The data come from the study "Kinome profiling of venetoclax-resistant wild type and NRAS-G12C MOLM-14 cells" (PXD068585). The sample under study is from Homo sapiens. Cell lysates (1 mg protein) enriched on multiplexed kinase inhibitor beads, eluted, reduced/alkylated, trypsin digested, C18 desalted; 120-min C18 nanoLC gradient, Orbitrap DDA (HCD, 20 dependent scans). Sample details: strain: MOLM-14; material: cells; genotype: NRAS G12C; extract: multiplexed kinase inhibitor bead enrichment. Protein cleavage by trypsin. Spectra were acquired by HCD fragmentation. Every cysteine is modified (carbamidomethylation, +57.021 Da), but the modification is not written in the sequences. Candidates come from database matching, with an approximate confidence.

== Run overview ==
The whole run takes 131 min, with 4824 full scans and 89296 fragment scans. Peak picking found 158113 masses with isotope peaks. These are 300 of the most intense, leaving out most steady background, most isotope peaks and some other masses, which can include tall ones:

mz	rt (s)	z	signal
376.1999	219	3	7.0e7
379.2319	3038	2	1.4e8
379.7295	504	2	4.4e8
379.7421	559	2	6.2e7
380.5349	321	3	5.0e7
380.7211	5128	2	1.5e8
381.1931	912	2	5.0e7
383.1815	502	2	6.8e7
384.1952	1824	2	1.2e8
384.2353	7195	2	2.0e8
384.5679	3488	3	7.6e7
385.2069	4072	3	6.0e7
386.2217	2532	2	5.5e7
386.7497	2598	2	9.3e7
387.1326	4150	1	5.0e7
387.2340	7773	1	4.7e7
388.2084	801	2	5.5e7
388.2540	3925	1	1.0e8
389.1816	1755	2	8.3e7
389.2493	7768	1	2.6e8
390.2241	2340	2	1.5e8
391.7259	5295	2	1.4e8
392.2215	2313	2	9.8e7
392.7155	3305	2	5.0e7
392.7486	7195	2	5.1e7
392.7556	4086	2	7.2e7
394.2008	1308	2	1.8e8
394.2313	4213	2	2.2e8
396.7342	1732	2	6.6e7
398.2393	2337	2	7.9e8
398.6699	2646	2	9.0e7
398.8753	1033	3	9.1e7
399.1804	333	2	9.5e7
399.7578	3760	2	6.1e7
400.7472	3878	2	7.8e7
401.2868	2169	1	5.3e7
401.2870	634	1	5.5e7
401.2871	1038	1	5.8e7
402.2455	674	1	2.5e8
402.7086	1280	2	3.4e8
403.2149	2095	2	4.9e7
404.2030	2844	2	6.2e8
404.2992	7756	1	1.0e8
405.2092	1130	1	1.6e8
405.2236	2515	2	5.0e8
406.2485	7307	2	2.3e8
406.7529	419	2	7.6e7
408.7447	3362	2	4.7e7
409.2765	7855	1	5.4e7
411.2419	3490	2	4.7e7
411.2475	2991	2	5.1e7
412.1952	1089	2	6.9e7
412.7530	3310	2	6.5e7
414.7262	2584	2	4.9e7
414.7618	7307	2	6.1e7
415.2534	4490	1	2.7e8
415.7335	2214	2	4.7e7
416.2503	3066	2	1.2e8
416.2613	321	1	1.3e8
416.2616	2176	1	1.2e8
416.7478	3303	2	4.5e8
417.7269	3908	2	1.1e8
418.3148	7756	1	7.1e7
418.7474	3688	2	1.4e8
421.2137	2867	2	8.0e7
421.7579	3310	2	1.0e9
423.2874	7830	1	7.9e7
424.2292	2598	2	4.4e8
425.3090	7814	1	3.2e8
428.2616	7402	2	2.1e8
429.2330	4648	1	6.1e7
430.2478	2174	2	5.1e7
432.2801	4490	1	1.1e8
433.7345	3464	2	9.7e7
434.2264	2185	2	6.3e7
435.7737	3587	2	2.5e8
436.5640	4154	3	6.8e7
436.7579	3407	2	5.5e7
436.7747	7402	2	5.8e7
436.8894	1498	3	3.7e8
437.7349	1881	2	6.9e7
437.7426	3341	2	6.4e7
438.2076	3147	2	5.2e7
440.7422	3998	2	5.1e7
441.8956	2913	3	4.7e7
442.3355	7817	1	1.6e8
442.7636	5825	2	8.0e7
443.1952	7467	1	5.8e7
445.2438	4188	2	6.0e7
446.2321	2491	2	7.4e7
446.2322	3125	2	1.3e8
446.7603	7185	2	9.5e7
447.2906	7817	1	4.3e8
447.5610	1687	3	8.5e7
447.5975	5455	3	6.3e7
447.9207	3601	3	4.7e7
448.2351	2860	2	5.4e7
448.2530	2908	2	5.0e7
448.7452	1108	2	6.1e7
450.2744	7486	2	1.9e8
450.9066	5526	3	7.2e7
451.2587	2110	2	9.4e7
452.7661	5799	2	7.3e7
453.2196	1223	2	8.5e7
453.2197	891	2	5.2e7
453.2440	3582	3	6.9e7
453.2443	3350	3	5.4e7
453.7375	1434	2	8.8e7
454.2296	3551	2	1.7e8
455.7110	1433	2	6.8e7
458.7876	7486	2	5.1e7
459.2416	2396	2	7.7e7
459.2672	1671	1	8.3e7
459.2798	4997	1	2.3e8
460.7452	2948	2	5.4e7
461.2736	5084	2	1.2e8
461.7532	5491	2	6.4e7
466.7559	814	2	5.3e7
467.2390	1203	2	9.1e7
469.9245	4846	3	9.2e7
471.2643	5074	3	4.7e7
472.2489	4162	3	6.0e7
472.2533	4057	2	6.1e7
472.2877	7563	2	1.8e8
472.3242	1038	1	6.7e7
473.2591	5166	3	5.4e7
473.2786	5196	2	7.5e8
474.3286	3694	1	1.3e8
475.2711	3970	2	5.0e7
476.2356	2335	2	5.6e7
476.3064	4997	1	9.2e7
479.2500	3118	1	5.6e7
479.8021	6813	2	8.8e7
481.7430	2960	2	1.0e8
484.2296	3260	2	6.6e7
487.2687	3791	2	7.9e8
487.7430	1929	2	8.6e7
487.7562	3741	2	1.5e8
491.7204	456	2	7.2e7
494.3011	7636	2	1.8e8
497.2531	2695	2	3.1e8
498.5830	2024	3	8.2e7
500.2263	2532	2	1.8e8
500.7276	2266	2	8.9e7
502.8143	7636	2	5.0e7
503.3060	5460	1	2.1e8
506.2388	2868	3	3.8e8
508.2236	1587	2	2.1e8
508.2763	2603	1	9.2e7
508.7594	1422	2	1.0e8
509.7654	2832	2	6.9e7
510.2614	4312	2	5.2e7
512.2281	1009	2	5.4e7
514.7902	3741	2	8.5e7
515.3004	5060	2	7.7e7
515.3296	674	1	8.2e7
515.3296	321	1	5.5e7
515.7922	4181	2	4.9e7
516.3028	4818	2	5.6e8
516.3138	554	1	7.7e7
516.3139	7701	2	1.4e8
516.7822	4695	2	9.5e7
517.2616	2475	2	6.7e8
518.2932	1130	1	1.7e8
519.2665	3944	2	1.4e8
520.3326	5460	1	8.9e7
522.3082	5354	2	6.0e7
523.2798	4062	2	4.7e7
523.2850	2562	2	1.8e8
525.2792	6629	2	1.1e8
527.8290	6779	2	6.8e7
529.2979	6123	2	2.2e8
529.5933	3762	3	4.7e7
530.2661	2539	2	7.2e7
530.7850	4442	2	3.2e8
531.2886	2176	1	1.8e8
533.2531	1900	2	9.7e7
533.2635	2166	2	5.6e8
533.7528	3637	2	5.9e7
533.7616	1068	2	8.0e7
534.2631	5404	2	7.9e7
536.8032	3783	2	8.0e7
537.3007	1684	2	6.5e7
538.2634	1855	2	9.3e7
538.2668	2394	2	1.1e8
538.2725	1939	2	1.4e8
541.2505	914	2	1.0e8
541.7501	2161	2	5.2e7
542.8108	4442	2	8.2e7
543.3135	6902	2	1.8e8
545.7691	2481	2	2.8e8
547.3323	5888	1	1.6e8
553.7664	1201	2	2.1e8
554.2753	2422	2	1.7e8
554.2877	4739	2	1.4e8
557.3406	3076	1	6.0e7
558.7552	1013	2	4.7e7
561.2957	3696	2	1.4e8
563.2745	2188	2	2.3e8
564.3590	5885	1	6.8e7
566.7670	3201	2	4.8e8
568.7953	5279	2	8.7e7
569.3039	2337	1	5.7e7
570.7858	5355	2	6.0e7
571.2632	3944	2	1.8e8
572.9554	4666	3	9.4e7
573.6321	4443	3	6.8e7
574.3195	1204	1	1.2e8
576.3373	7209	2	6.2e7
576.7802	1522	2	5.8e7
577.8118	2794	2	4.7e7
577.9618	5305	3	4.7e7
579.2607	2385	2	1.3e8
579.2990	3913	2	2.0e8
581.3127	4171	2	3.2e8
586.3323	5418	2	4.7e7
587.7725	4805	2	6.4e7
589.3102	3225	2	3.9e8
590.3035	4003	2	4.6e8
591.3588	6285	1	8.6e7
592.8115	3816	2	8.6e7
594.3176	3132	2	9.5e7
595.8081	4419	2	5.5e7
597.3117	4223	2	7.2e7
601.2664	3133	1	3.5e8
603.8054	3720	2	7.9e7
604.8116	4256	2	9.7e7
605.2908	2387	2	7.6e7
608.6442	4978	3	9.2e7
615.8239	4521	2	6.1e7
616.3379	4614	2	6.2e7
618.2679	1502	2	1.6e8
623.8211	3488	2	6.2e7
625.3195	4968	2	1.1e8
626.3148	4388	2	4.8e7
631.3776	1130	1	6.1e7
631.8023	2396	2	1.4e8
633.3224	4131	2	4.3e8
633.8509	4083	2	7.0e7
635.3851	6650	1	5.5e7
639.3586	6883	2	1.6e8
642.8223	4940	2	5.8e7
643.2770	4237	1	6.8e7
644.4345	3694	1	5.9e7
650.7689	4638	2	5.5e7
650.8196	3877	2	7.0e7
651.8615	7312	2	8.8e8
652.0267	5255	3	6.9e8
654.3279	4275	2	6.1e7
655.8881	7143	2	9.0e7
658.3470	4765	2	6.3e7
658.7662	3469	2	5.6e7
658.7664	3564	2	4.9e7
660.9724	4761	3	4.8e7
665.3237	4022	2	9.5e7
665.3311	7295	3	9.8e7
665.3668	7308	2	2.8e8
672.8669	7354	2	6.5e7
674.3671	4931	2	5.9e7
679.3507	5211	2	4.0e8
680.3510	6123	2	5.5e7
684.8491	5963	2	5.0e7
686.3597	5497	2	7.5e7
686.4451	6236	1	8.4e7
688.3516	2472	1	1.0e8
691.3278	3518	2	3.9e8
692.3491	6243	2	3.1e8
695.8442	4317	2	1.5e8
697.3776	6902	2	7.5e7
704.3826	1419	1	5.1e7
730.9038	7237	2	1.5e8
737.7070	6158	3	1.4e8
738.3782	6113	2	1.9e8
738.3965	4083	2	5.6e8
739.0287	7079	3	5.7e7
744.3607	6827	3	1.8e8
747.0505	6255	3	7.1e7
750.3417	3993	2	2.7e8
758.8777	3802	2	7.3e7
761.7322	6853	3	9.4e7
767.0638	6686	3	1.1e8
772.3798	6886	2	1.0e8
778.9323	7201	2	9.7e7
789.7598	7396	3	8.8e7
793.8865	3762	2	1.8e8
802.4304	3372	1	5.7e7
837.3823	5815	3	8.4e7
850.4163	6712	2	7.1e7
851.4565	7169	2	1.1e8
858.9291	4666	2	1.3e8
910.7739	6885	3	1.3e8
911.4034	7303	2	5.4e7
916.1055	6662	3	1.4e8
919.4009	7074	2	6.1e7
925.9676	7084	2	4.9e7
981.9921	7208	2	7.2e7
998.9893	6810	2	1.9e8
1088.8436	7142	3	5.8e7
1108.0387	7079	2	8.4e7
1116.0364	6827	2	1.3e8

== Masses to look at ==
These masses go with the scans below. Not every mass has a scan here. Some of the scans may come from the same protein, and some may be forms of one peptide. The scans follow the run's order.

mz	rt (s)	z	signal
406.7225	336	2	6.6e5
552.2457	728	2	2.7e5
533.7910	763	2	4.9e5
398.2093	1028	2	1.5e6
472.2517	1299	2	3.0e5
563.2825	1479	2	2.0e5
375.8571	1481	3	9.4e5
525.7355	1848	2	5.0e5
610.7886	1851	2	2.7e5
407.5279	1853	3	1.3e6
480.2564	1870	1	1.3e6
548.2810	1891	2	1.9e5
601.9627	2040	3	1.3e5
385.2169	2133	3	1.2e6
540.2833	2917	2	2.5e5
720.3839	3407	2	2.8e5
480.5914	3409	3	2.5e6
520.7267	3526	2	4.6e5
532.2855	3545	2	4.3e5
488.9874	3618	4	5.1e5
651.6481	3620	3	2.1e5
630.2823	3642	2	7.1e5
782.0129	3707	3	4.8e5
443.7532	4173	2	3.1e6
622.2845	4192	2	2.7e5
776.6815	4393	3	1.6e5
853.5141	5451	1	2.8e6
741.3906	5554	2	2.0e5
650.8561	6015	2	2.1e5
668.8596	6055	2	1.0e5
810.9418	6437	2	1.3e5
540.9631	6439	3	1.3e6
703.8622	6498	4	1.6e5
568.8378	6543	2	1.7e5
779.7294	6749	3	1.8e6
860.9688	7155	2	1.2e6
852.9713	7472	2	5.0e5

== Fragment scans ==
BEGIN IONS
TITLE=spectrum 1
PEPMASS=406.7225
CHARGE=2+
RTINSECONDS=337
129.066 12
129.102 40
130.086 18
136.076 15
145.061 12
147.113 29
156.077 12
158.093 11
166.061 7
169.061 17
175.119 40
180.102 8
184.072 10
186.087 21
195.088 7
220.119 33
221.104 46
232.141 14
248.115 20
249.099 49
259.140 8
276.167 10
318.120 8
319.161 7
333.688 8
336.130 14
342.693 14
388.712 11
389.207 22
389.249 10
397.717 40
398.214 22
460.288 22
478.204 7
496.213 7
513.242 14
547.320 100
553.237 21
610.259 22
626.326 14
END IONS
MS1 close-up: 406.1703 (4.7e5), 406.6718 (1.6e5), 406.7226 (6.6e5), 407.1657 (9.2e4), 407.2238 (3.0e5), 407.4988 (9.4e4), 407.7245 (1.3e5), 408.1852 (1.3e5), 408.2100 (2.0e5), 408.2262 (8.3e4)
Annotation: 158.093 = y1-NH3, 175.119 = y1, 248.115 = b2-H2O, 249.099 = b2-NH3, 259.140 = y2-NH3, 276.167 = y2, 333.688 = y6-H2O^2, 336.130 = b3-NH3, 342.693 = y6^2, 389.249 = y3, 397.717 = precursor-H2O^2, 460.288 = y4, 547.320 = y5
Match: QHSALTR (almost certain)

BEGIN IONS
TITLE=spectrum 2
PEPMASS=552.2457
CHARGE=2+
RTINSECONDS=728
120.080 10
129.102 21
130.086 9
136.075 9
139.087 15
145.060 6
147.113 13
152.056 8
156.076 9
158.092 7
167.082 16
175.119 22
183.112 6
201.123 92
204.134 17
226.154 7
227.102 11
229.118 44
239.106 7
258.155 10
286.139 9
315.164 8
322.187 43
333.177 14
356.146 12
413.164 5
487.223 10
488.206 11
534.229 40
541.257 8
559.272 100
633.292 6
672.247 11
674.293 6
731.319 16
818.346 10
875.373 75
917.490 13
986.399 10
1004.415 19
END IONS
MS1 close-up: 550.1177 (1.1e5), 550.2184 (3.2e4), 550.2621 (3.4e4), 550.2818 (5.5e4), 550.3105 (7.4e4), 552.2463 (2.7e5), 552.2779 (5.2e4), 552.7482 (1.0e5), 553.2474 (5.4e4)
Annotation: 129.102 = y1-H2O, 130.086 = y1-NH3, 145.060 = internal GS, 147.113 = y1, 201.123 = a2, 204.134 = y2, 227.102 = internal PE, 229.118 = b2, 286.139 = b3, 315.164 = y3-H2O, 333.177 = y3, 356.146 = internal PEE, 413.164 = internal PEEG, 541.257 = y5-H2O, 559.272 = y5, 674.293 = y6, 731.319 = y7, 818.346 = y8, 875.373 = y9, 986.399 = y10-H2O, 1004.415 = y10
Match: VEGSGDPEEGK (almost certain)

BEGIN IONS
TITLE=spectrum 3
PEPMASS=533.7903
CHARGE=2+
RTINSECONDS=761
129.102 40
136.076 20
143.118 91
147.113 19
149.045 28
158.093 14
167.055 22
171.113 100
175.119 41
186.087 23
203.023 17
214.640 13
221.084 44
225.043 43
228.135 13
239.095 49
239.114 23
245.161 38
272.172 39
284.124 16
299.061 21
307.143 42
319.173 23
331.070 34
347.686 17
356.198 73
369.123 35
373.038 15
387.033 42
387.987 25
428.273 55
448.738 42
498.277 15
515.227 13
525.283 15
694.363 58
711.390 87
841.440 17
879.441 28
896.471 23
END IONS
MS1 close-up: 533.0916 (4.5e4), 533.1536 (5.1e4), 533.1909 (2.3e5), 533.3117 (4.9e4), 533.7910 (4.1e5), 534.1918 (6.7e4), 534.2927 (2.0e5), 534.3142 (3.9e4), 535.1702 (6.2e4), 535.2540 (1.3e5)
Annotation: 143.118 = a2, 158.093 = y1-NH3, 171.113 = b2, 175.119 = y1, 186.087 = internal GQ, 228.135 = b3, 272.172 = y2, 284.124 = internal PAD, 347.686 = y6-NH3^2, 428.273 = y3, 448.738 = y8^2, 498.277 = y9^2, 525.283 = precursor-NH3^2, 694.363 = y6-NH3, 711.390 = y6, 879.441 = y8-NH3, 896.471 = y8
Match: AVGQPADRPR (almost certain)

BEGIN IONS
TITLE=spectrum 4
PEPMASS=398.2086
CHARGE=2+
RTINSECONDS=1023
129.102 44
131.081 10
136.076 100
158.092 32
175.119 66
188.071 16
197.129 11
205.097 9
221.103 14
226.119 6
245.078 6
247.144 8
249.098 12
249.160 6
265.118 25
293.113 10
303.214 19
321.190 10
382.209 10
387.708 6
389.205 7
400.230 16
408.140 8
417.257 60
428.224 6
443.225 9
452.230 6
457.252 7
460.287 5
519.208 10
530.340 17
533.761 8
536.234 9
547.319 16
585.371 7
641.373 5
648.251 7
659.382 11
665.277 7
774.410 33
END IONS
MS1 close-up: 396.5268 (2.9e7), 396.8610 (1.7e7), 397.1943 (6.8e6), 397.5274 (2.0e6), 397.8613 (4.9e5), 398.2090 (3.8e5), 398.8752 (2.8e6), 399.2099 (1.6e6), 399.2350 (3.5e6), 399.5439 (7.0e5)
Relative to scan 1, this peptide measures about 17.03 Da lighter. Shared peaks include scan 1's y1, y4 and y5.
Annotation: 158.092 = y1-NH3, 175.119 = y1, 221.103 = a2, 249.098 = b2, 389.205 = precursor-H2O^2, 460.287 = y4, 547.319 = y5
Match: (-17.03)-QHSALTR (almost certain)
Apparently also in the isolation window: KYEDEINKR [z=3] - 303.214 = y2, 417.257 = y3, 530.340 = y4, 536.234 = b4, 659.382 = y5, 665.277 = b5, 774.410 = y6

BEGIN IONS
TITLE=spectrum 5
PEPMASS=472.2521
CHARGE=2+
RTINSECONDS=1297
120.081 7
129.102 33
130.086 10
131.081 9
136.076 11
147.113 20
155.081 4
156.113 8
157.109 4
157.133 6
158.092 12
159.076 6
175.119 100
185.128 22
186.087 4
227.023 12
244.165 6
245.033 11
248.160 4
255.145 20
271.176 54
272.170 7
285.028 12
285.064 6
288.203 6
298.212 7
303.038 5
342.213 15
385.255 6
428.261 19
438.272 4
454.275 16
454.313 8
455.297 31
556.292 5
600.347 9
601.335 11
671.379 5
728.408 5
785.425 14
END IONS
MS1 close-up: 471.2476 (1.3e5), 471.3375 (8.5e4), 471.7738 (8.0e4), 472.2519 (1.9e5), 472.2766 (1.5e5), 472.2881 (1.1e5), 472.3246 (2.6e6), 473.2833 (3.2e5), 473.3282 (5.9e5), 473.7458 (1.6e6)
Annotation: 131.081 = a2, 157.109 = y1-H2O, 158.092 = y1-NH3, 159.076 = b2, 175.119 = y1, 186.087 = internal GGA, 271.176 = y2-NH3, 288.203 = y2, 385.255 = y3, 454.275 = y4-H2O, 600.347 = y5, 671.379 = y6, 728.408 = y7, 785.425 = y8
Match: ASGGAQSPLR (almost certain)

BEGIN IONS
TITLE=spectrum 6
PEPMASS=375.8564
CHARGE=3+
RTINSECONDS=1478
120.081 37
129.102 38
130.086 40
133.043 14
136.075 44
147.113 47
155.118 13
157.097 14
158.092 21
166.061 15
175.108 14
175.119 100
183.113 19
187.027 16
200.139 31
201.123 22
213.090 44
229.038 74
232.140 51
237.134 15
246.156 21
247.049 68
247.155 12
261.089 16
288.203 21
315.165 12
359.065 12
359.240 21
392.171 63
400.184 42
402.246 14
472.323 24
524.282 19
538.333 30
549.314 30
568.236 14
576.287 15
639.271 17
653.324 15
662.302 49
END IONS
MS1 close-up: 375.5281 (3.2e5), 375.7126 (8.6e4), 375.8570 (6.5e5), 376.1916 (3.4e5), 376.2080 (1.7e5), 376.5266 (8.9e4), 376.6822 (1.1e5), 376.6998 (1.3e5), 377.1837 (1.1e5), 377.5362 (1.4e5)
Annotation: 133.043 = immonium C(cam), 158.092 = y1-NH3, 175.119 = y1, 200.139 = a2, 232.140 = y2, 392.171 = y3, 400.184 = y7^2, 662.302 = y6
Match: NLVHGNVCGR (almost certain)

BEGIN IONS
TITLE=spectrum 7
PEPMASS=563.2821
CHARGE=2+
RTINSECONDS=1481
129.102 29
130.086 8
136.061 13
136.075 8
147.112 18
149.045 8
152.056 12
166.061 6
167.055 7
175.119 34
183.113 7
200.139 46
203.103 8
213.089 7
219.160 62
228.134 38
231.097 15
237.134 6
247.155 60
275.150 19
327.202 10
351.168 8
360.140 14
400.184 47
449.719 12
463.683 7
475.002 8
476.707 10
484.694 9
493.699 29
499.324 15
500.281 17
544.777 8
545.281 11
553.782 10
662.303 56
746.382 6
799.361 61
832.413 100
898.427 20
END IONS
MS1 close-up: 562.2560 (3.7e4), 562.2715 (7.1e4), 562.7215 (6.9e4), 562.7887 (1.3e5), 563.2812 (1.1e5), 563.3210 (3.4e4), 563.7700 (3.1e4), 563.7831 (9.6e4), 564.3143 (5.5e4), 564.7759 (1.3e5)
Same neutral mass as scan 6, in a different charge state and at about the same time. The peaks in common include that scan's y1, y6 and y7^2.
Annotation: 175.119 = y1, 200.139 = a2, 228.134 = b2, 327.202 = b3, 400.184 = y7^2, 449.719 = y8^2, 662.303 = y6, 799.361 = y7, 898.427 = y8
Match: NLVHGNVCGR (highly likely)

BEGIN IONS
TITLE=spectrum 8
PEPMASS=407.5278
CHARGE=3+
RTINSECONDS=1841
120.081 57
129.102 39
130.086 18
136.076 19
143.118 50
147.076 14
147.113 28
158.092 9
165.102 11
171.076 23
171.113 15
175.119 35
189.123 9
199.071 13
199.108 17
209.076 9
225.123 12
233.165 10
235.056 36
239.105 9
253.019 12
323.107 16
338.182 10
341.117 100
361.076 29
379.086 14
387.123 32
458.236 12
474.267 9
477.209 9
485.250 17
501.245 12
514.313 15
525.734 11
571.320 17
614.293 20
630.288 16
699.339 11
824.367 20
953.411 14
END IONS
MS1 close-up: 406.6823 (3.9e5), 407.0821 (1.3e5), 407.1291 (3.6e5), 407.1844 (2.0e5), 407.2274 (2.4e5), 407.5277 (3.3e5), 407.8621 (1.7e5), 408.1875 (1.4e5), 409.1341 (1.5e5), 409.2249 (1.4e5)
Annotation: 136.076 = immonium Y, 143.118 = a2, 158.092 = y1-NH3, 171.113 = b2, 175.119 = y1, 338.182 = y2, 477.209 = y7^2, 501.245 = y3, 525.734 = y8^2, 630.288 = y4, 824.367 = y6, 953.411 = y7
Match: AVPEGHEYYR (almost certain)

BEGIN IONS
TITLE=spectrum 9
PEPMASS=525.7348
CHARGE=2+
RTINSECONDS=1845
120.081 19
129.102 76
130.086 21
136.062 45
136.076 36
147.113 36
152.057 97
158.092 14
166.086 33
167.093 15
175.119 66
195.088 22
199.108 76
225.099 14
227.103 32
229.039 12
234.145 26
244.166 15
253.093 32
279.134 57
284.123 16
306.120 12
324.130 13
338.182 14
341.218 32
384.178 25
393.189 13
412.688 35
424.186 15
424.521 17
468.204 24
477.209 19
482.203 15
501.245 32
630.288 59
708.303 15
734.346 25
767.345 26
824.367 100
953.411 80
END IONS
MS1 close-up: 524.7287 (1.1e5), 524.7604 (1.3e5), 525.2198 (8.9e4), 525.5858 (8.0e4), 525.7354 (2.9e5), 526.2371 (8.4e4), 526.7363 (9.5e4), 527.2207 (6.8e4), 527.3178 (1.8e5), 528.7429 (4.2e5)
Compared with scan 8, this peptide measures about 170.11 Da lighter. Shared peaks include scan 8's y1, y2, y3, y4, y6, y7 and y7^2.
Annotation: 136.076 = immonium Y, 158.092 = y1-NH3, 167.093 = internal GH-CO, 175.119 = y1, 195.088 = internal GH, 199.108 = a2, 227.103 = b2, 284.123 = b3, 306.120 = internal EGH-H2O, 324.130 = internal EGH, 338.182 = y2, 384.178 = y5^2, 412.688 = y6^2, 468.204 = y7-H2O^2, 477.209 = y7^2, 501.245 = y3, 630.288 = y4, 767.345 = y5, 824.367 = y6, 953.411 = y7
Match: PEGHEYYR (almost certain)

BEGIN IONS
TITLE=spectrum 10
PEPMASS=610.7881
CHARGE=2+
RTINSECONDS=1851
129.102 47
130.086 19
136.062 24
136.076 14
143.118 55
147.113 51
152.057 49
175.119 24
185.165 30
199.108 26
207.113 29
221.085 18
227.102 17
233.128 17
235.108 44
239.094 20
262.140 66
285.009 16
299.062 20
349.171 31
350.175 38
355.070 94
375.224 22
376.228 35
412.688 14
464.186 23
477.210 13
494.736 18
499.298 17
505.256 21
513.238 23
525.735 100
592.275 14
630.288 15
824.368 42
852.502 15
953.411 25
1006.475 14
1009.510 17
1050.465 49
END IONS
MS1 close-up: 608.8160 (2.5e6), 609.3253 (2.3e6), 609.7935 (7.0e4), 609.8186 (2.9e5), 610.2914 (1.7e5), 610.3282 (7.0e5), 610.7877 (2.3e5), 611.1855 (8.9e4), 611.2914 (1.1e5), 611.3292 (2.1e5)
The same neutral mass as scan 8, at another charge and at about the same time. Recurring here: scan 8's y1, y4, y6, y7, y7^2 and y8^2.
Annotation: 136.076 = immonium Y, 143.118 = a2, 175.119 = y1, 412.688 = y6^2, 477.210 = y7^2, 525.735 = y8^2, 630.288 = y4, 824.368 = y6, 953.411 = y7, 1050.465 = y8
Match: AVPEGHEYYR (almost certain)

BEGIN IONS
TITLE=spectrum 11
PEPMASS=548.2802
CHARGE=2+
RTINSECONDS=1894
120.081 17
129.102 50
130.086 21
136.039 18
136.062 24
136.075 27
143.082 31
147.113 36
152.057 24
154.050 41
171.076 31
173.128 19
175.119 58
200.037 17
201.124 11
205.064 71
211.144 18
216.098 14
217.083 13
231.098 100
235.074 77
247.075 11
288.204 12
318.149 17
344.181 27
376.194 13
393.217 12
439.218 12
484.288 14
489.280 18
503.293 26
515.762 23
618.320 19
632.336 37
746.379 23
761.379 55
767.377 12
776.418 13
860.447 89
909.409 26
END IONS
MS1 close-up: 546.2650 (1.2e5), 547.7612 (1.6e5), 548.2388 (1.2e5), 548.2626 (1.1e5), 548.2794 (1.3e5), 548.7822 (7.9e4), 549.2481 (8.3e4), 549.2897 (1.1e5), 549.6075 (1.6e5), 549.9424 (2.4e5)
Annotation: 129.102 = y1-H2O, 130.086 = y1-NH3, 147.113 = y1, 173.128 = a2, 201.124 = b2, 376.194 = y3-NH3, 393.217 = y3, 767.377 = y6
Match: LSQQM(+15.99)VM(+15.99)VK (highly likely)
Apparently also in the isolation window: SM(+15.99)VEEGTGLR [z=2] - 175.119 = y1, 235.074 = b2, 288.204 = y2, 503.293 = y5, 632.336 = y6, 761.379 = y7, 860.447 = y8

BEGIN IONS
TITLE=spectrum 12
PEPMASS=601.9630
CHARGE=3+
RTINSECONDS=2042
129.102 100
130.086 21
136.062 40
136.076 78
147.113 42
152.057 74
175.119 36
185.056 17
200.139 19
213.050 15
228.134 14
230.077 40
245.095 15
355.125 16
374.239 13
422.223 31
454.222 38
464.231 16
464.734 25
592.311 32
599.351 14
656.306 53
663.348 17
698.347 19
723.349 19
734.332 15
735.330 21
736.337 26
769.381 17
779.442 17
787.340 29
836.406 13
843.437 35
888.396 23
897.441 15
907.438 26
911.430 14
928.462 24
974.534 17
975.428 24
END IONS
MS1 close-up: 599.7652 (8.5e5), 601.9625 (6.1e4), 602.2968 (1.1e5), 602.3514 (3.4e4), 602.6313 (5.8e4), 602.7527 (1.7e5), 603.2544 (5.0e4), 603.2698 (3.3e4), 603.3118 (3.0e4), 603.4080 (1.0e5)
Annotation: 129.102 = y1-H2O, 130.086 = y1-NH3, 147.113 = y1, 228.134 = internal GGL, 230.077 = internal GDG, 374.239 = y4, 422.223 = y9-CH4SO^2, 454.222 = y9^2, 592.311 = y6, 599.351 = y7-CH4SO, 663.348 = y7, 698.347 = b8, 735.330 = b16-H2O^2, 769.381 = b9, 843.437 = y9-CH4SO, 897.441 = b10, 907.438 = y9
Match: GSKPVGDGAQPM(+15.99)AAM(+15.99)GGLK (highly likely)

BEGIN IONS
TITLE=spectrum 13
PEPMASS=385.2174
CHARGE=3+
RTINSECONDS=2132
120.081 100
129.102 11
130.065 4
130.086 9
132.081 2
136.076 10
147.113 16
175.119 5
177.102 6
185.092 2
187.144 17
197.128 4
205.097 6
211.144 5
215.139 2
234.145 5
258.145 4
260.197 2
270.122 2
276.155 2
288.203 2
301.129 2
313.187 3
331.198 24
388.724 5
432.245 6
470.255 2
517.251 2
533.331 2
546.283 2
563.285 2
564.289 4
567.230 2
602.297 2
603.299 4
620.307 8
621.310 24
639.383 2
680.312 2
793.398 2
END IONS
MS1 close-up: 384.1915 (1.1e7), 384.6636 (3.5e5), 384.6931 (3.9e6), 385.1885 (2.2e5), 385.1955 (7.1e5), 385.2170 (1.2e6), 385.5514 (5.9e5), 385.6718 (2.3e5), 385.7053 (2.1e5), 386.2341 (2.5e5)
Annotation: 129.102 = y1-H2O, 130.086 = y1-NH3, 136.076 = immonium Y, 147.113 = y1, 187.144 = y3^2, 197.128 = b2-H2O, 215.139 = b2, 260.197 = y2, 388.724 = y6^2, 470.255 = y7^2, 517.251 = internal HEHI, 567.230 = internal YHEH, 639.383 = y5
Match: TLYHEHIIK (almost certain)
Apparently also in the isolation window: FGMTPSK [z=2] - 205.097 = b2, 234.145 = y2, 331.198 = y3, 432.245 = y4, 563.285 = y5, 620.307 = y6

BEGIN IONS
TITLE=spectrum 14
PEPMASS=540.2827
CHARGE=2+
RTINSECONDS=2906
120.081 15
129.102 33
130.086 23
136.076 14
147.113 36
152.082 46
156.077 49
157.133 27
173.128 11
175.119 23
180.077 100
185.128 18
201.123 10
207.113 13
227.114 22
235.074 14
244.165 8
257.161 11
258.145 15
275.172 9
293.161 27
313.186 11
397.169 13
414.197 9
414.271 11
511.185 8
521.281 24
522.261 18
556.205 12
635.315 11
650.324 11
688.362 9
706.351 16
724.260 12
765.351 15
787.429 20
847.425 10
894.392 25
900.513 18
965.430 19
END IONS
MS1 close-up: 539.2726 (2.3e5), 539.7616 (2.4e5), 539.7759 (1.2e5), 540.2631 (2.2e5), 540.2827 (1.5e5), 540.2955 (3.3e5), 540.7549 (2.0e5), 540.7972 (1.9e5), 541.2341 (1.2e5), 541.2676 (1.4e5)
Annotation: 129.102 = y1-H2O, 130.086 = y1-NH3, 147.113 = y1, 173.128 = a2, 201.123 = b2
Match: LSQQM(+15.99)VMVK (about even); alternatively LSQQMVM(+15.99)VK (less likely); alternatively VTGGRNGYGAK (less likely)
Apparently also in the isolation window: LAEDEAFQR [z=2] - 175.119 = y1, 185.128 = b2, 521.281 = y4, 650.324 = y5, 765.351 = y6, 894.392 = y7, 965.430 = y8

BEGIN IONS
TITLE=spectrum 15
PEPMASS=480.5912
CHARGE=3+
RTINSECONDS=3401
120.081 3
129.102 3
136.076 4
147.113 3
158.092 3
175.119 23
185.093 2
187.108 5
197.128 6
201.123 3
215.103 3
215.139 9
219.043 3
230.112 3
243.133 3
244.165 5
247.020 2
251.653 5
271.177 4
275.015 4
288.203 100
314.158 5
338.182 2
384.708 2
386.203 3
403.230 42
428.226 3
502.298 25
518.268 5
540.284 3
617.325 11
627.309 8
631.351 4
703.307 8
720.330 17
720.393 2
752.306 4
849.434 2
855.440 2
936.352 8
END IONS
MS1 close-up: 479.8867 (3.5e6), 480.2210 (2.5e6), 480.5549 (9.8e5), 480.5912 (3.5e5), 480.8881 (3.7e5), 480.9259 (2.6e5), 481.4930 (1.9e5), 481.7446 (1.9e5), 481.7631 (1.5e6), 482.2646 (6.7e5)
Annotation: 158.092 = y1-NH3, 175.119 = y1, 215.139 = a2, 243.133 = b2, 384.708 = y7^2, 428.226 = y8^2, 518.268 = y5, 540.284 = y10-NH3^2, 631.351 = y6, 855.440 = y8
Match: EITQLSHLGQGTR (almost certain)

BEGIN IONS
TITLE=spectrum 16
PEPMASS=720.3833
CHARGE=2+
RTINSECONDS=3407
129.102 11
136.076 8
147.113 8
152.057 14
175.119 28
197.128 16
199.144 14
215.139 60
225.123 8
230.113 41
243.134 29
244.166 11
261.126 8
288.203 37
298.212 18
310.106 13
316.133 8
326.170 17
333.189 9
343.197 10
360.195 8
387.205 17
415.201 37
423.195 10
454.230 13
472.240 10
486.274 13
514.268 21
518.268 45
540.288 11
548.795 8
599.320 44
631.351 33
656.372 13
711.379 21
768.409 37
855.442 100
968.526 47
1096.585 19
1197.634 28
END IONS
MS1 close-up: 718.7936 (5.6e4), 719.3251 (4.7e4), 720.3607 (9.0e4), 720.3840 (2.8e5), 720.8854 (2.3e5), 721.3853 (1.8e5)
Same neutral mass as scan 15, at another charge and at about the same time. Recurring here: that scan's b2, y1, y5, y6 and y8.
Annotation: 175.119 = y1, 215.139 = a2, 225.123 = b2-H2O, 230.113 = internal TQ, 243.134 = b2, 326.170 = b3-H2O, 333.189 = y3, 343.197 = internal ITQ, 454.230 = b4-H2O, 472.240 = b4, 518.268 = y5, 540.288 = y10-NH3^2, 548.795 = y10^2, 599.320 = y11^2, 631.351 = y6, 711.379 = precursor-H2O^2, 768.409 = y7, 855.442 = y8, 968.526 = y9, 1096.585 = y10, 1197.634 = y11
Match: EITQLSHLGQGTR (almost certain)

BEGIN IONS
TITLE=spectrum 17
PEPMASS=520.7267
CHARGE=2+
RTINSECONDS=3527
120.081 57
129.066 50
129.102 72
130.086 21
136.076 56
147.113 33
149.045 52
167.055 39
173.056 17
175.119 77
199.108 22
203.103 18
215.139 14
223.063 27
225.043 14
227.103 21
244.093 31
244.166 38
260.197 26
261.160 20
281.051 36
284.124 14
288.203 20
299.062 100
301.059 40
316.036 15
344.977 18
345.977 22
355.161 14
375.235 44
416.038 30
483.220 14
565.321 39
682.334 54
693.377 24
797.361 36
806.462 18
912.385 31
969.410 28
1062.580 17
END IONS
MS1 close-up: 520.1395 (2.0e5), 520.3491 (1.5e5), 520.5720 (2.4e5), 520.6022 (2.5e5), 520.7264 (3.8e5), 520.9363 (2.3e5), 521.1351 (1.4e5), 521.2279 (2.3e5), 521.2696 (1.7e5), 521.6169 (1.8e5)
Annotation: 120.081 = immonium F, 129.066 = b2, 175.119 = y1, 244.093 = b3, 288.203 = y2, 375.235 = y3, 682.334 = y5, 797.361 = y6, 912.385 = y7, 969.410 = y8
Match: AGDDCFSLR (almost certain)
Apparently also in the isolation window: DGVPEGAQLQGPVHR [z=3] - 173.056 = b2, 565.321 = y5, 693.377 = y6, 806.462 = y7, 1062.580 = y10

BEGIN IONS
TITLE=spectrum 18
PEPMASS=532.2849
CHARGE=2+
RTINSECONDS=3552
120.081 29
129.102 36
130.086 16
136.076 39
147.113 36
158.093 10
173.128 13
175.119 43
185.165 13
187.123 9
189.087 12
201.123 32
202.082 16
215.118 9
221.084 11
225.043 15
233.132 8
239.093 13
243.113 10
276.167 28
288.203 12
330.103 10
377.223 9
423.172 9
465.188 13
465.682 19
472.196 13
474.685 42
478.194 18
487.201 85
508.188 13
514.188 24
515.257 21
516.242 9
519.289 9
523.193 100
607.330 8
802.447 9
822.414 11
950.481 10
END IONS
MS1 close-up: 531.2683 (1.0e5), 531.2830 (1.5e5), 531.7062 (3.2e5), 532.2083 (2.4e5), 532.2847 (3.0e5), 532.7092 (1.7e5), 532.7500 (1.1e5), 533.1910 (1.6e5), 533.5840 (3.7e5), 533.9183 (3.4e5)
Annotation: 129.102 = y1-H2O, 130.086 = y1-NH3, 147.113 = y1, 173.128 = a2, 201.123 = b2, 377.223 = y3, 607.330 = y5, 950.481 = y8
Match: LSQQMVMVK (highly likely)

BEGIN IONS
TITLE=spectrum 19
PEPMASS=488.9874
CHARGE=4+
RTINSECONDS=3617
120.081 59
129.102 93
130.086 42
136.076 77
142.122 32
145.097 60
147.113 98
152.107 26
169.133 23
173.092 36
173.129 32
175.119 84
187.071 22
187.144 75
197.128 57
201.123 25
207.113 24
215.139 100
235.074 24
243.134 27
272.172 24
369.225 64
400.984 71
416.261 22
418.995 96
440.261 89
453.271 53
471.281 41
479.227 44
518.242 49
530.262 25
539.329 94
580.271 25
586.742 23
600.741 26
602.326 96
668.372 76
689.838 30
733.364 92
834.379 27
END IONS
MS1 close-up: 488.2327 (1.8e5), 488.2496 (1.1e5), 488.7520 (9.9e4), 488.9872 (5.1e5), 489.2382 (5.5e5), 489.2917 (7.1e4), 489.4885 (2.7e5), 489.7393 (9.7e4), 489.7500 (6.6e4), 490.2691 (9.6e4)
Annotation: 136.076 = immonium Y, 145.097 = internal TA-CO, 173.092 = internal TA, 175.119 = y1, 187.071 = internal AD, 187.144 = a2, 197.128 = b2-H2O, 215.139 = b2, 272.172 = y2, 369.225 = y3, 440.261 = y4, 539.329 = y5, 580.271 = y15^3, 668.372 = y6, 689.838 = y11^2, 834.379 = y14^2
Match: LTADSSHYLCHEVAPPR (almost certain)

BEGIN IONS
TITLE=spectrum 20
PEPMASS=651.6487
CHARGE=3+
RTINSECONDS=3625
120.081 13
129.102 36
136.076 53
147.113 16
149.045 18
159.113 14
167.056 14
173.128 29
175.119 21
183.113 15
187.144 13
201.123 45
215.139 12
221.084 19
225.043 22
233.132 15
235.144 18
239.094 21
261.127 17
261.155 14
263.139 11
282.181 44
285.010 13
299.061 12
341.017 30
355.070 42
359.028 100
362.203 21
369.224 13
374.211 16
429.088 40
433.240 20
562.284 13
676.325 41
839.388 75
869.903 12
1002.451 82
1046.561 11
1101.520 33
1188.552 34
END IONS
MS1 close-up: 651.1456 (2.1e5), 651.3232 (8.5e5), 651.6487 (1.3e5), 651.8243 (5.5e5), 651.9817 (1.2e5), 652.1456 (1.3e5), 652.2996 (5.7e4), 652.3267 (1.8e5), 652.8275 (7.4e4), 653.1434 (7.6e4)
Same neutral mass as scan 19, at another charge and at about the same time. Recurring here: that scan's b2, y1 and y3.
Annotation: 136.076 = immonium Y, 175.119 = y1, 187.144 = a2, 215.139 = b2, 369.224 = y3, 869.903 = y15^2
Match: LTADSSHYLCHEVAPPR (about even)
Apparently also in the isolation window: ISVYYNEATGGK [z=2] - 147.113 = y1, 201.123 = b2, 261.155 = y3, 362.203 = y4, 433.240 = y5, 562.284 = y6, 676.325 = y7, 839.388 = y8, 1002.451 = y9, 1101.520 = y10, 1188.552 = y11

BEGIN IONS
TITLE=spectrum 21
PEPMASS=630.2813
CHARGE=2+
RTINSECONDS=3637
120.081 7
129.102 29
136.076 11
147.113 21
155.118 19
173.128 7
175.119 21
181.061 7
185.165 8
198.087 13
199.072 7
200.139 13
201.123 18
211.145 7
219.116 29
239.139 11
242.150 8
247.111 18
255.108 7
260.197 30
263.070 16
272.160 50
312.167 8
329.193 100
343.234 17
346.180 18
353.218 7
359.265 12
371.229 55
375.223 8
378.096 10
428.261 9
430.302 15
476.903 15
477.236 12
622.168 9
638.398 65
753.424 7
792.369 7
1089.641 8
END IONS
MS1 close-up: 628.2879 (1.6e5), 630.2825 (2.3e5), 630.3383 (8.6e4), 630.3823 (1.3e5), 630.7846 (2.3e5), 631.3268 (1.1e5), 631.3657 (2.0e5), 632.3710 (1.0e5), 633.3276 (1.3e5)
Annotation: 175.119 = y1, 199.072 = b2-CH4SO, 263.070 = b2, 312.167 = y3-NH3, 329.193 = y3, 378.096 = b3, 428.261 = y4, 622.168 = b5, 638.398 = y6, 753.424 = y7
Match: M(+15.99)DDEDPLVPGR (almost certain)

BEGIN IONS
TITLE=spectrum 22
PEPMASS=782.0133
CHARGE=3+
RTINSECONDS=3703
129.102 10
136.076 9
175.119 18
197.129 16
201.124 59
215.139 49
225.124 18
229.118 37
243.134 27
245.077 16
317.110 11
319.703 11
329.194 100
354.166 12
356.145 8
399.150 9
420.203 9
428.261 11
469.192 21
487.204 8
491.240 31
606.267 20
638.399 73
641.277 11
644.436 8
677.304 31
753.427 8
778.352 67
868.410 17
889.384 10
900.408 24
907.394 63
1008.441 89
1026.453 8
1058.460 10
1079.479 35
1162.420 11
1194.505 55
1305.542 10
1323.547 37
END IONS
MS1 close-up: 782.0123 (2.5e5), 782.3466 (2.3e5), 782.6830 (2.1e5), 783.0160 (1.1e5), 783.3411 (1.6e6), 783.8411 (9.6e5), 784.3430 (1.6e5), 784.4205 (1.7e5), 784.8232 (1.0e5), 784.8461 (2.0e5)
Compared with scan 21, this peptide measures about 1084.47 Da heavier. The peaks in common include that scan's y1, y3, y4, y6 and y7.
Annotation: 175.119 = y1, 197.129 = internal VP, 201.124 = a2, 229.118 = b2, 245.077 = internal DE, 317.110 = internal GSGD, 319.703 = y6^2, 329.194 = y3, 356.145 = internal PEE, 399.150 = internal GDPE, 428.261 = y4, 638.399 = y6, 753.427 = y7, 778.352 = y14-H2O^2, 868.410 = y16-CH4SO^2, 900.408 = y16^2, 1058.460 = y20^2
Match: VEGSGDPEEGKM(+15.99)DDEDPLVPGR (highly likely)

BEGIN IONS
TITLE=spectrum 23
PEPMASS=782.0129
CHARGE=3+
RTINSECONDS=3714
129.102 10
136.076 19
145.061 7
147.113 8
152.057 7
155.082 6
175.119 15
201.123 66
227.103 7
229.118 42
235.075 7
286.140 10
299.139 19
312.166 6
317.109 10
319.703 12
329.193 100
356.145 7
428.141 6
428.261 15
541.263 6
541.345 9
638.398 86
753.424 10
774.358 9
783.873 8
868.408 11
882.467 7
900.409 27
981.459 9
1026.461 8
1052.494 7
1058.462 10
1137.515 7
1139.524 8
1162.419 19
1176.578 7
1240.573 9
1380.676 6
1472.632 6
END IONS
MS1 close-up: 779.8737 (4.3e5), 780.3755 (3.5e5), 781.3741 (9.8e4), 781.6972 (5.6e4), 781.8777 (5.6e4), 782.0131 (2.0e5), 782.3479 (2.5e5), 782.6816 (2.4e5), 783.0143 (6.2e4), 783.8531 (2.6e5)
Same precursor as scan 22 and at about the same time. The peaks in common include scan 22's y1, y3, y4, y6, y6^2, y7, y16^2 and y20^2.
Annotation: 145.061 = internal GS, 155.082 = internal PG, 175.119 = y1, 201.123 = a2, 227.103 = internal PE, 229.118 = b2, 286.140 = b3, 312.166 = y3-NH3, 317.109 = internal GSGD, 319.703 = y6^2, 329.193 = y3, 356.145 = internal PEE, 428.261 = y4, 541.263 = internal PEEGK, 541.345 = y5, 638.398 = y6, 753.424 = y7, 868.408 = y16-CH4SO^2, 882.467 = y8, 900.409 = y16^2, 1026.461 = y20-CH4SO^2, 1058.462 = y20^2, 1380.676 = y13-CH4SO
Match: VEGSGDPEEGKM(+15.99)DDEDPLVPGR (highly likely)

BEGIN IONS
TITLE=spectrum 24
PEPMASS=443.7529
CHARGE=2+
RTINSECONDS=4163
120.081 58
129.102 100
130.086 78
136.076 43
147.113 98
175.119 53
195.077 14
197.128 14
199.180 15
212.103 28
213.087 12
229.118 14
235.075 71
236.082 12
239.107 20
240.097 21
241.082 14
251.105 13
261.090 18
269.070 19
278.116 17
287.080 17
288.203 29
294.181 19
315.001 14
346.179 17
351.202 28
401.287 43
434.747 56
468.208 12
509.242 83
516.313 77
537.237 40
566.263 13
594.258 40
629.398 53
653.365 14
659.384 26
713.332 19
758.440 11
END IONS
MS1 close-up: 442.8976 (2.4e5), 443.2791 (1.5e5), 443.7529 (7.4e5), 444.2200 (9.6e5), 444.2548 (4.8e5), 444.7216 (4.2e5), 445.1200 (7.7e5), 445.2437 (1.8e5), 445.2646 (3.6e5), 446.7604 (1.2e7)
Annotation: 175.119 = y1, 240.097 = b2-H2O, 241.082 = b2-NH3, 288.203 = y2, 401.287 = y3, 434.747 = precursor-H2O^2, 468.208 = b4-H2O, 516.313 = y4, 629.398 = y5, 758.440 = y6
Match: QEIDILR (almost certain)

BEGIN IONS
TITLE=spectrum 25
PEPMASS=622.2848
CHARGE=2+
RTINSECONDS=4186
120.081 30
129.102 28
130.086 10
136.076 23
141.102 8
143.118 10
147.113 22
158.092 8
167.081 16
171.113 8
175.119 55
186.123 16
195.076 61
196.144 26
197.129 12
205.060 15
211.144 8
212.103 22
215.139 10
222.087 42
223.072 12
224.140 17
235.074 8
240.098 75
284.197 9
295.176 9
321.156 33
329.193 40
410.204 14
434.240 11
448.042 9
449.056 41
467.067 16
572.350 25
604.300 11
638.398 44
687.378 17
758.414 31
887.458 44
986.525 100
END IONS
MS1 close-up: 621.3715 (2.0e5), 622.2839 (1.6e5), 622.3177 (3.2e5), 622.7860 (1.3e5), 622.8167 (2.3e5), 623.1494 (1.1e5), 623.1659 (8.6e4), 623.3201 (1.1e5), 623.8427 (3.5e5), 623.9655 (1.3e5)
Compared with scan 21, the neutral mass is about 15.99 Da lighter. The peaks in common include that scan's y1, y3 and y6.
Annotation: 158.092 = y1-NH3, 175.119 = y1, 329.193 = y3, 638.398 = y6
Match: MDDEDPLVPGR (highly likely)

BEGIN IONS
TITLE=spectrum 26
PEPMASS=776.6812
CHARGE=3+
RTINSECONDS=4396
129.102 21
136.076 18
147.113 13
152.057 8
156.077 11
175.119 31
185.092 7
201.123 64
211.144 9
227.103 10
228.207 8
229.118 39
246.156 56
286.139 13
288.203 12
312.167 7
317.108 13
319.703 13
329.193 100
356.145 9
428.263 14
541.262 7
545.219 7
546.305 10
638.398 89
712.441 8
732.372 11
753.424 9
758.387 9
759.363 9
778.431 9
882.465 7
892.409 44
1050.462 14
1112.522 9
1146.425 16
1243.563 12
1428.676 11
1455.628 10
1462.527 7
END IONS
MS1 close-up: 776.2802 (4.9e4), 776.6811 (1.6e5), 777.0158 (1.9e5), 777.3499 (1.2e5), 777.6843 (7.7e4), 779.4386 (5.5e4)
Against scan 23, this peptide measures about 16.00 Da lighter. The peaks in common include scan 23's b3, y1, y3, y4, y6, y6^2, y7 and y8. Moved by the same mass, divided by the ion's charge: scan 23's y16^2 to 892.409, y20^2 to 1050.462.
Annotation: 175.119 = y1, 201.123 = a2, 211.144 = internal PL, 227.103 = internal PE, 229.118 = b2, 286.139 = b3, 312.167 = y3-NH3, 317.108 = internal GSGD, 319.703 = y6^2, 329.193 = y3, 356.145 = internal PEE, 428.263 = y4, 541.262 = internal PEEGK, 545.219 = b6, 638.398 = y6, 753.424 = y7, 882.465 = y8, 892.409 = y16^2, 1050.462 = y20^2, 1112.522 = y10, 1243.563 = y11, 1428.676 = y13
Match: VEGSGDPEEGKMDDEDPLVPGR (almost certain)

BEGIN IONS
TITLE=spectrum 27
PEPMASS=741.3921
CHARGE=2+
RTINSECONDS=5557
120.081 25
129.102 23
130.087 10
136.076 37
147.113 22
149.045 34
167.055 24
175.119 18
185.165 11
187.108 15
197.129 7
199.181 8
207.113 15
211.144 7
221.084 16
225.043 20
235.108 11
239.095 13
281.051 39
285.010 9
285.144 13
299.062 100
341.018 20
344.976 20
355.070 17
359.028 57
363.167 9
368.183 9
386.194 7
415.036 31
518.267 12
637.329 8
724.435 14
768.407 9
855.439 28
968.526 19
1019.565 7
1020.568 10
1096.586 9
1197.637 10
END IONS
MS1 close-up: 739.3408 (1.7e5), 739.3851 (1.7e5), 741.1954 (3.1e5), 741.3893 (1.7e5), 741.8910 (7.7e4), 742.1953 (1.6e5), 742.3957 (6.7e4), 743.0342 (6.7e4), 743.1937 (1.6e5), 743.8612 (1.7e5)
Relative to scan 16, this peptide measures about 42.02 Da heavier. Shared peaks include that scan's y1, y5, y7, y8, y9, y10 and y11. Moved by the same mass: that scan's b2 to 285.144.
Annotation: 175.119 = y1, 285.144 = b2, 368.183 = b3-H2O, 386.194 = b3, 518.267 = y5, 768.407 = y7, 855.439 = y8, 968.526 = y9, 1096.586 = y10, 1197.637 = y11
Match: (+42.01)-EITQLSHLGQGTR (more likely than not)

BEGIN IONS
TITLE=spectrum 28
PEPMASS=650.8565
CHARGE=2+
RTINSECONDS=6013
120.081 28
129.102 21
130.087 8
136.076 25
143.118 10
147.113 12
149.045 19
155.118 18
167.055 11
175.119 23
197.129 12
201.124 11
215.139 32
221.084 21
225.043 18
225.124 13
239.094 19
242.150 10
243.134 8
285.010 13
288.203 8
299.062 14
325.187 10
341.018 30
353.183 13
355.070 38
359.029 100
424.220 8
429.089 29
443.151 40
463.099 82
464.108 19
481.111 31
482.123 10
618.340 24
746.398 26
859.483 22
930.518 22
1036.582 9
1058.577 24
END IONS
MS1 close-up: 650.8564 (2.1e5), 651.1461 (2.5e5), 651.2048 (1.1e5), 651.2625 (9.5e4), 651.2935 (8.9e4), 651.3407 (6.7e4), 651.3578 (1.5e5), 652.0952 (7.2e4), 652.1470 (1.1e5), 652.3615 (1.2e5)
Annotation: 175.119 = y1, 215.139 = a2, 225.124 = b2-H2O, 242.150 = internal LGA, 243.134 = b2, 288.203 = y2, 353.183 = b4-H2O, 424.220 = b5-H2O, 618.340 = y5, 746.398 = y6, 859.483 = y7, 930.518 = y8, 1058.577 = y10
Match: ELGAALQGCLLR (almost certain)

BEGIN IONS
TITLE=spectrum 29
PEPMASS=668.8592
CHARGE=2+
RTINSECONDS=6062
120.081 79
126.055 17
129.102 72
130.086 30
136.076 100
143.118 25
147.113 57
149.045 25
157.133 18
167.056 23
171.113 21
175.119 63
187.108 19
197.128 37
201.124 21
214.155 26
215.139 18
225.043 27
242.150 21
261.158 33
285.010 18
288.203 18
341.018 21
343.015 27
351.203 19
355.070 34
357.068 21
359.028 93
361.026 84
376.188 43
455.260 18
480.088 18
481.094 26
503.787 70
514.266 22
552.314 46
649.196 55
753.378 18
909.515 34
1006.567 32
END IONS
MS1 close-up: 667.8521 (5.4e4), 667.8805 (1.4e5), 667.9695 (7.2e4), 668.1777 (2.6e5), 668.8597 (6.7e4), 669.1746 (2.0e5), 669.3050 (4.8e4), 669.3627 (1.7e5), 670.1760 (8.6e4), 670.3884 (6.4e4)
Annotation: 129.102 = y1-H2O, 130.086 = y1-NH3, 136.076 = immonium Y, 147.113 = y1, 214.155 = a2, 242.150 = b2, 261.158 = y2, 753.378 = y6
Match: QLASALSYLENK (about even)

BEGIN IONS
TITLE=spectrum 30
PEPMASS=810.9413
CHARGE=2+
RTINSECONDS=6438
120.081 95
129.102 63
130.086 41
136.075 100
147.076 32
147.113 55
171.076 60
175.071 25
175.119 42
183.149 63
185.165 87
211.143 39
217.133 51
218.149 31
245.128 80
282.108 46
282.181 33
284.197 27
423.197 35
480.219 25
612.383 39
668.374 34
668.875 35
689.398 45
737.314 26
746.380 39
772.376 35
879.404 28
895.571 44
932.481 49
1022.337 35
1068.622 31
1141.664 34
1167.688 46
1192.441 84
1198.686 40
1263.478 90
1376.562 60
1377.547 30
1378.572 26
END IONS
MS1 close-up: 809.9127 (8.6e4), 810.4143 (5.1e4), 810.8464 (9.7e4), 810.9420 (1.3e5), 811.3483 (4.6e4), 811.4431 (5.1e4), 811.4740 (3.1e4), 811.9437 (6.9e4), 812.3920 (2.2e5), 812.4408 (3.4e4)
Annotation: 120.081 = immonium F, 129.102 = y1-H2O, 130.086 = y1-NH3, 147.113 = y1, 218.149 = y2, 423.197 = b4, 480.219 = b5, 668.374 = y12^2, 668.875 = y12^2 iso1, 689.398 = y6, 932.481 = b9, 1141.664 = y10, 1198.686 = y11
Match: DGIHGPLLEPFVQAK (highly likely)

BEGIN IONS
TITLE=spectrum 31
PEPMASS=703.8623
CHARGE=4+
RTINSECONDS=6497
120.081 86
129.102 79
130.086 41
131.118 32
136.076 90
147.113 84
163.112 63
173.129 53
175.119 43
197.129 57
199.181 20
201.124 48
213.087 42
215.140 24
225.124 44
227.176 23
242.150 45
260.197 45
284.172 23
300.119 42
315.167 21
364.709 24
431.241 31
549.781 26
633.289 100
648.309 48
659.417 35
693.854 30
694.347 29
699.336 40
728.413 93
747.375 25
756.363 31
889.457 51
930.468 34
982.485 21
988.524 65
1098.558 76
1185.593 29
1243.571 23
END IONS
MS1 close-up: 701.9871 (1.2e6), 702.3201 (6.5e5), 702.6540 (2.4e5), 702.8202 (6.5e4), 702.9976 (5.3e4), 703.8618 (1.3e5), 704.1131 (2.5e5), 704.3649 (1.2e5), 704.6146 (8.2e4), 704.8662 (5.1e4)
Annotation: 120.081 = immonium F, 129.102 = y1-H2O, 130.086 = y1-NH3, 147.113 = y1, 173.129 = internal TV-CO, 197.129 = internal LT-H2O, 201.124 = internal TV, 213.087 = internal PD, 215.140 = internal LT, 225.124 = b2-NH3, 242.150 = b2, 284.172 = y2, 300.119 = internal PDS, 315.167 = internal TVN, 364.709 = y6^2, 431.241 = y3, 549.781 = y10^2, 648.309 = internal PHNLAD, 699.336 = y13^2, 728.413 = y6, 756.363 = y14^2, 889.457 = b8, 930.468 = y8, 988.524 = b9, 1098.558 = y10, 1185.593 = y11
Match: LQPHNLADVLTVNPDSPASDPTVFHK (highly likely)

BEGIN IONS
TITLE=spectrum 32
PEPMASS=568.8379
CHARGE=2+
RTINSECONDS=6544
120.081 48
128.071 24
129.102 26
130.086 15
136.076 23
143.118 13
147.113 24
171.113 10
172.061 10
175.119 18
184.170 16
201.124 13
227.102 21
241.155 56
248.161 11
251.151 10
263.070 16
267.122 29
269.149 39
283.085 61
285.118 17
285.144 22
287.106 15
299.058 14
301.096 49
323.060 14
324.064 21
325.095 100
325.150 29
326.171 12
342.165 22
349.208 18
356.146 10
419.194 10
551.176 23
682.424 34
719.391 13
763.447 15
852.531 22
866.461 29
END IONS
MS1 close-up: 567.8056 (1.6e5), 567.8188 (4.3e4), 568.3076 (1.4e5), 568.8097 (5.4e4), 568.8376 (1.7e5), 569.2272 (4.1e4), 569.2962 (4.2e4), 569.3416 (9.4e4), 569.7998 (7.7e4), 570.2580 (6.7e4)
Annotation: 129.102 = y1-H2O, 130.086 = y1-NH3, 147.113 = y1, 172.061 = b1, 285.144 = b2, 342.165 = b3, 682.424 = y6, 852.531 = y8
Match: (+42.01)-ELGITALHIK (highly likely)

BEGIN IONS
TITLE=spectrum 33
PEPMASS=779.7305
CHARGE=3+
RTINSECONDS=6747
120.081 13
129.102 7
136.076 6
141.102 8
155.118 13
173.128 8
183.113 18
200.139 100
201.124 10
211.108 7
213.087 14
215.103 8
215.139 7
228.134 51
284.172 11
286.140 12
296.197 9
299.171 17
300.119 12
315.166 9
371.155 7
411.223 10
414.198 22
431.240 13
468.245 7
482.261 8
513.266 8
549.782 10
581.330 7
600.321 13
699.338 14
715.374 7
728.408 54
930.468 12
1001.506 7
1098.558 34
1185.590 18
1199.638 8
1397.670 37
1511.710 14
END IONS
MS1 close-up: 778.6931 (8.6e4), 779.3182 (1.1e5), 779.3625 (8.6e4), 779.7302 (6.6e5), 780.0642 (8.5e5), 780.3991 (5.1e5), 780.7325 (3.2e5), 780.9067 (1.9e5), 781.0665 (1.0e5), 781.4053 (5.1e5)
Relative to scan 31, this peptide measures about 475.25 Da lighter. The peaks in common include scan 31's y2, y3, y6, y8, y10, y10^2, y11 and y13^2. Shifted by that mass: scan 31's b8 to 414.198 (b4 here), b9 to 513.266 (b5 here).
Annotation: 120.081 = immonium F, 129.102 = y1-H2O, 173.128 = internal TV-CO, 183.113 = internal TV-H2O, 200.139 = a2, 201.124 = internal TV, 211.108 = b2-NH3, 213.087 = internal PD, 215.103 = internal DV, 215.139 = internal LT, 228.134 = b2, 284.172 = y2, 286.140 = internal ADV, 299.171 = b3, 300.119 = internal PDS, 315.166 = internal TVN, 371.155 = internal DSPA, 414.198 = b4, 431.240 = y3, 513.266 = b5, 549.782 = y10^2, 699.338 = y13^2, 728.408 = y6, 930.468 = y8, 1001.506 = y9, 1098.558 = y10, 1185.590 = y11, 1397.670 = y13, 1511.710 = y14
Match: NLADVLTVNPDSPASDPTVFHK (almost certain)

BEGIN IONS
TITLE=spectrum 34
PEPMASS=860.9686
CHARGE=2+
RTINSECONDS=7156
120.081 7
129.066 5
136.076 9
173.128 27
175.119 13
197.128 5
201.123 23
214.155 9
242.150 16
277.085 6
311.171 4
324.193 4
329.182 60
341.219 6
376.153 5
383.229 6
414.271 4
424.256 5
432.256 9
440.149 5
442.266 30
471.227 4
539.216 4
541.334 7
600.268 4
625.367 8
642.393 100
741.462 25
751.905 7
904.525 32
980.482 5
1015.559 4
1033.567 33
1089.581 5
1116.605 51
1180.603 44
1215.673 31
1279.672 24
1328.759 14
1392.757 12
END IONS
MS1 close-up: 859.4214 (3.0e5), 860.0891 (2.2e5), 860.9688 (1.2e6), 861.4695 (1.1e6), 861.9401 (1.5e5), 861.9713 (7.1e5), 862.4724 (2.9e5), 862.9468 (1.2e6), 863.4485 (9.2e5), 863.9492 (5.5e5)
Annotation: 136.076 = immonium Y, 173.128 = a2, 175.119 = y1, 197.128 = internal VP, 201.123 = b2, 214.155 = internal LQ-CO, 242.150 = internal LQ, 277.085 = internal M(+15.99)E, 311.171 = b3-H2O, 329.182 = b3, 341.219 = internal QLV, 376.153 = internal VM(+15.99)E, 414.271 = a4, 424.256 = b4-H2O, 432.256 = y4, 440.149 = internal M(+15.99)EY, 442.266 = b4, 539.216 = internal VM(+15.99)EY, 541.334 = b5, 625.367 = y6-NH3, 642.393 = y6, 741.462 = y7, 751.905 = y13-H2O^2, 904.525 = y8, 980.482 = b8, 1015.559 = y9-H2O, 1033.567 = y9, 1116.605 = y10-CH4SO, 1180.603 = y10, 1215.673 = y11-CH4SO, 1279.672 = y11, 1328.759 = y12-CH4SO, 1392.757 = y12
Match: SLQLVM(+15.99)EYVPLGSLR (almost certain)

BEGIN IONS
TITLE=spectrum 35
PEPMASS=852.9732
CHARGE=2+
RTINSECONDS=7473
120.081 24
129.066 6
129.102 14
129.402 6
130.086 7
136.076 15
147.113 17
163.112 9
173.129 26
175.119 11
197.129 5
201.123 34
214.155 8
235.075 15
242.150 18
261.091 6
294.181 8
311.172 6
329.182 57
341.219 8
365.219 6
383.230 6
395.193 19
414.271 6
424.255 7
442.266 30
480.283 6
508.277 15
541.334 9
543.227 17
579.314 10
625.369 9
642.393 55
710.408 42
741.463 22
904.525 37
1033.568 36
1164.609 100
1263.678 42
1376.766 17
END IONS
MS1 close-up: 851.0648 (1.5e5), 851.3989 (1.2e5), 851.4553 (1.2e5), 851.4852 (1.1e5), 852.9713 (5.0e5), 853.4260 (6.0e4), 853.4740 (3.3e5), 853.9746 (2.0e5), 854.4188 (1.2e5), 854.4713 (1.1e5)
Compared with scan 34, the neutral mass is about 15.99 Da lighter. Shared peaks include that scan's b3, b4, b5, y1, y6, y7, y8 and y9. Shifted by that mass: scan 34's y10 to 1164.609, y11 to 1263.678, y12 to 1376.766.
Annotation: 136.076 = immonium Y, 173.129 = a2, 175.119 = y1, 197.129 = internal VP, 201.123 = b2, 214.155 = internal LQ-CO, 242.150 = internal LQ, 261.091 = internal ME, 311.172 = b3-H2O, 329.182 = b3, 341.219 = internal QLV, 414.271 = a4, 424.255 = b4-H2O, 442.266 = b4, 541.334 = b5, 625.369 = y6-NH3, 642.393 = y6, 741.463 = y7, 904.525 = y8, 1033.568 = y9, 1164.609 = y10, 1263.678 = y11, 1376.766 = y12
Match: SLQLVMEYVPLGSLR (almost certain)

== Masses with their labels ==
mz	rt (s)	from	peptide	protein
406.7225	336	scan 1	QHSALTR	TYK2
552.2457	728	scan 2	VEGSGDPEEGK	TYK2
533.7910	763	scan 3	AVGQPADRPR	TYK2
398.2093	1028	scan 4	(-17.03)-QHSALTR	TYK2
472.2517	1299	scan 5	ASGGAQSPLR	ANKRD54
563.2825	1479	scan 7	NLVHGNVCGR	TYK2
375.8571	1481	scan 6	NLVHGNVCGR	TYK2
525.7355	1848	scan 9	PEGHEYYR	TYK2
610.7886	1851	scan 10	AVPEGHEYYR	TYK2
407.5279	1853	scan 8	AVPEGHEYYR	TYK2
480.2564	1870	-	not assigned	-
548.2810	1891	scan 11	LSQQM(+15.99)VM(+15.99)VK	TYK2
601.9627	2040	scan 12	GSKPVGDGAQPM(+15.99)AAM(+15.99)GGLK	TYK2
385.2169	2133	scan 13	TLYHEHIIK	TYK2
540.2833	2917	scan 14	LSQQM(+15.99)VMVK (only a guess)	TYK2, if the peptide is right
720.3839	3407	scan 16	EITQLSHLGQGTR	TYK2
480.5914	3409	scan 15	EITQLSHLGQGTR	TYK2
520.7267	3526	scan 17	AGDDCFSLR	TYK2
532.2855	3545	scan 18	LSQQMVMVK	TYK2
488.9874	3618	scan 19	LTADSSHYLCHEVAPPR	TYK2
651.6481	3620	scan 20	LTADSSHYLCHEVAPPR (uncertain)	TYK2, if the peptide is right
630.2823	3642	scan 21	M(+15.99)DDEDPLVPGR	TYK2
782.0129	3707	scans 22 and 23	VEGSGDPEEGKM(+15.99)DDEDPLVPGR	TYK2
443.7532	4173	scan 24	QEIDILR	TYK2
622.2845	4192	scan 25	MDDEDPLVPGR	TYK2
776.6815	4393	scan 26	VEGSGDPEEGKMDDEDPLVPGR	TYK2
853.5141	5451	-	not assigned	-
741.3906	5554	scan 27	(+42.01)-EITQLSHLGQGTR (uncertain)	TYK2, if the peptide is right
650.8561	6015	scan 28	ELGAALQGCLLR	TYK2
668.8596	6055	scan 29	QLASALSYLENK (only a guess)	TYK2, if the peptide is right
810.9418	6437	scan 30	DGIHGPLLEPFVQAK	TYK2
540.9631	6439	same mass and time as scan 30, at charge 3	DGIHGPLLEPFVQAK	TYK2
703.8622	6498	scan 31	LQPHNLADVLTVNPDSPASDPTVFHK	TYK2
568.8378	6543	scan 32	(+42.01)-ELGITALHIK	RPS14
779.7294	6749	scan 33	NLADVLTVNPDSPASDPTVFHK	TYK2
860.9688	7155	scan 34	SLQLVM(+15.99)EYVPLGSLR	TYK2
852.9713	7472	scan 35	SLQLVMEYVPLGSLR	TYK2

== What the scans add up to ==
- Scans 1, 2, 3, 4, 6, 7, 8, 9, 10, 11, 12, 13, 15, 16, 17, 18, 19, 21, 22, 23, 24, 25, 26, 28, 30, 31, 33, 34 and 35: 20 peptides of Non-receptor tyrosine-protein kinase TYK2 (TYK2, P29597). These scans cover residues 11-29, 225-231, 250-258, 361-370, 426-442, 449-463, 528-548, 588-600, 610-631, 729-738, 869-894, 946-961, 973-987 and 1047-1056 of its 1187 residues. Scans 14, 20, 27 and 29 may belong here too.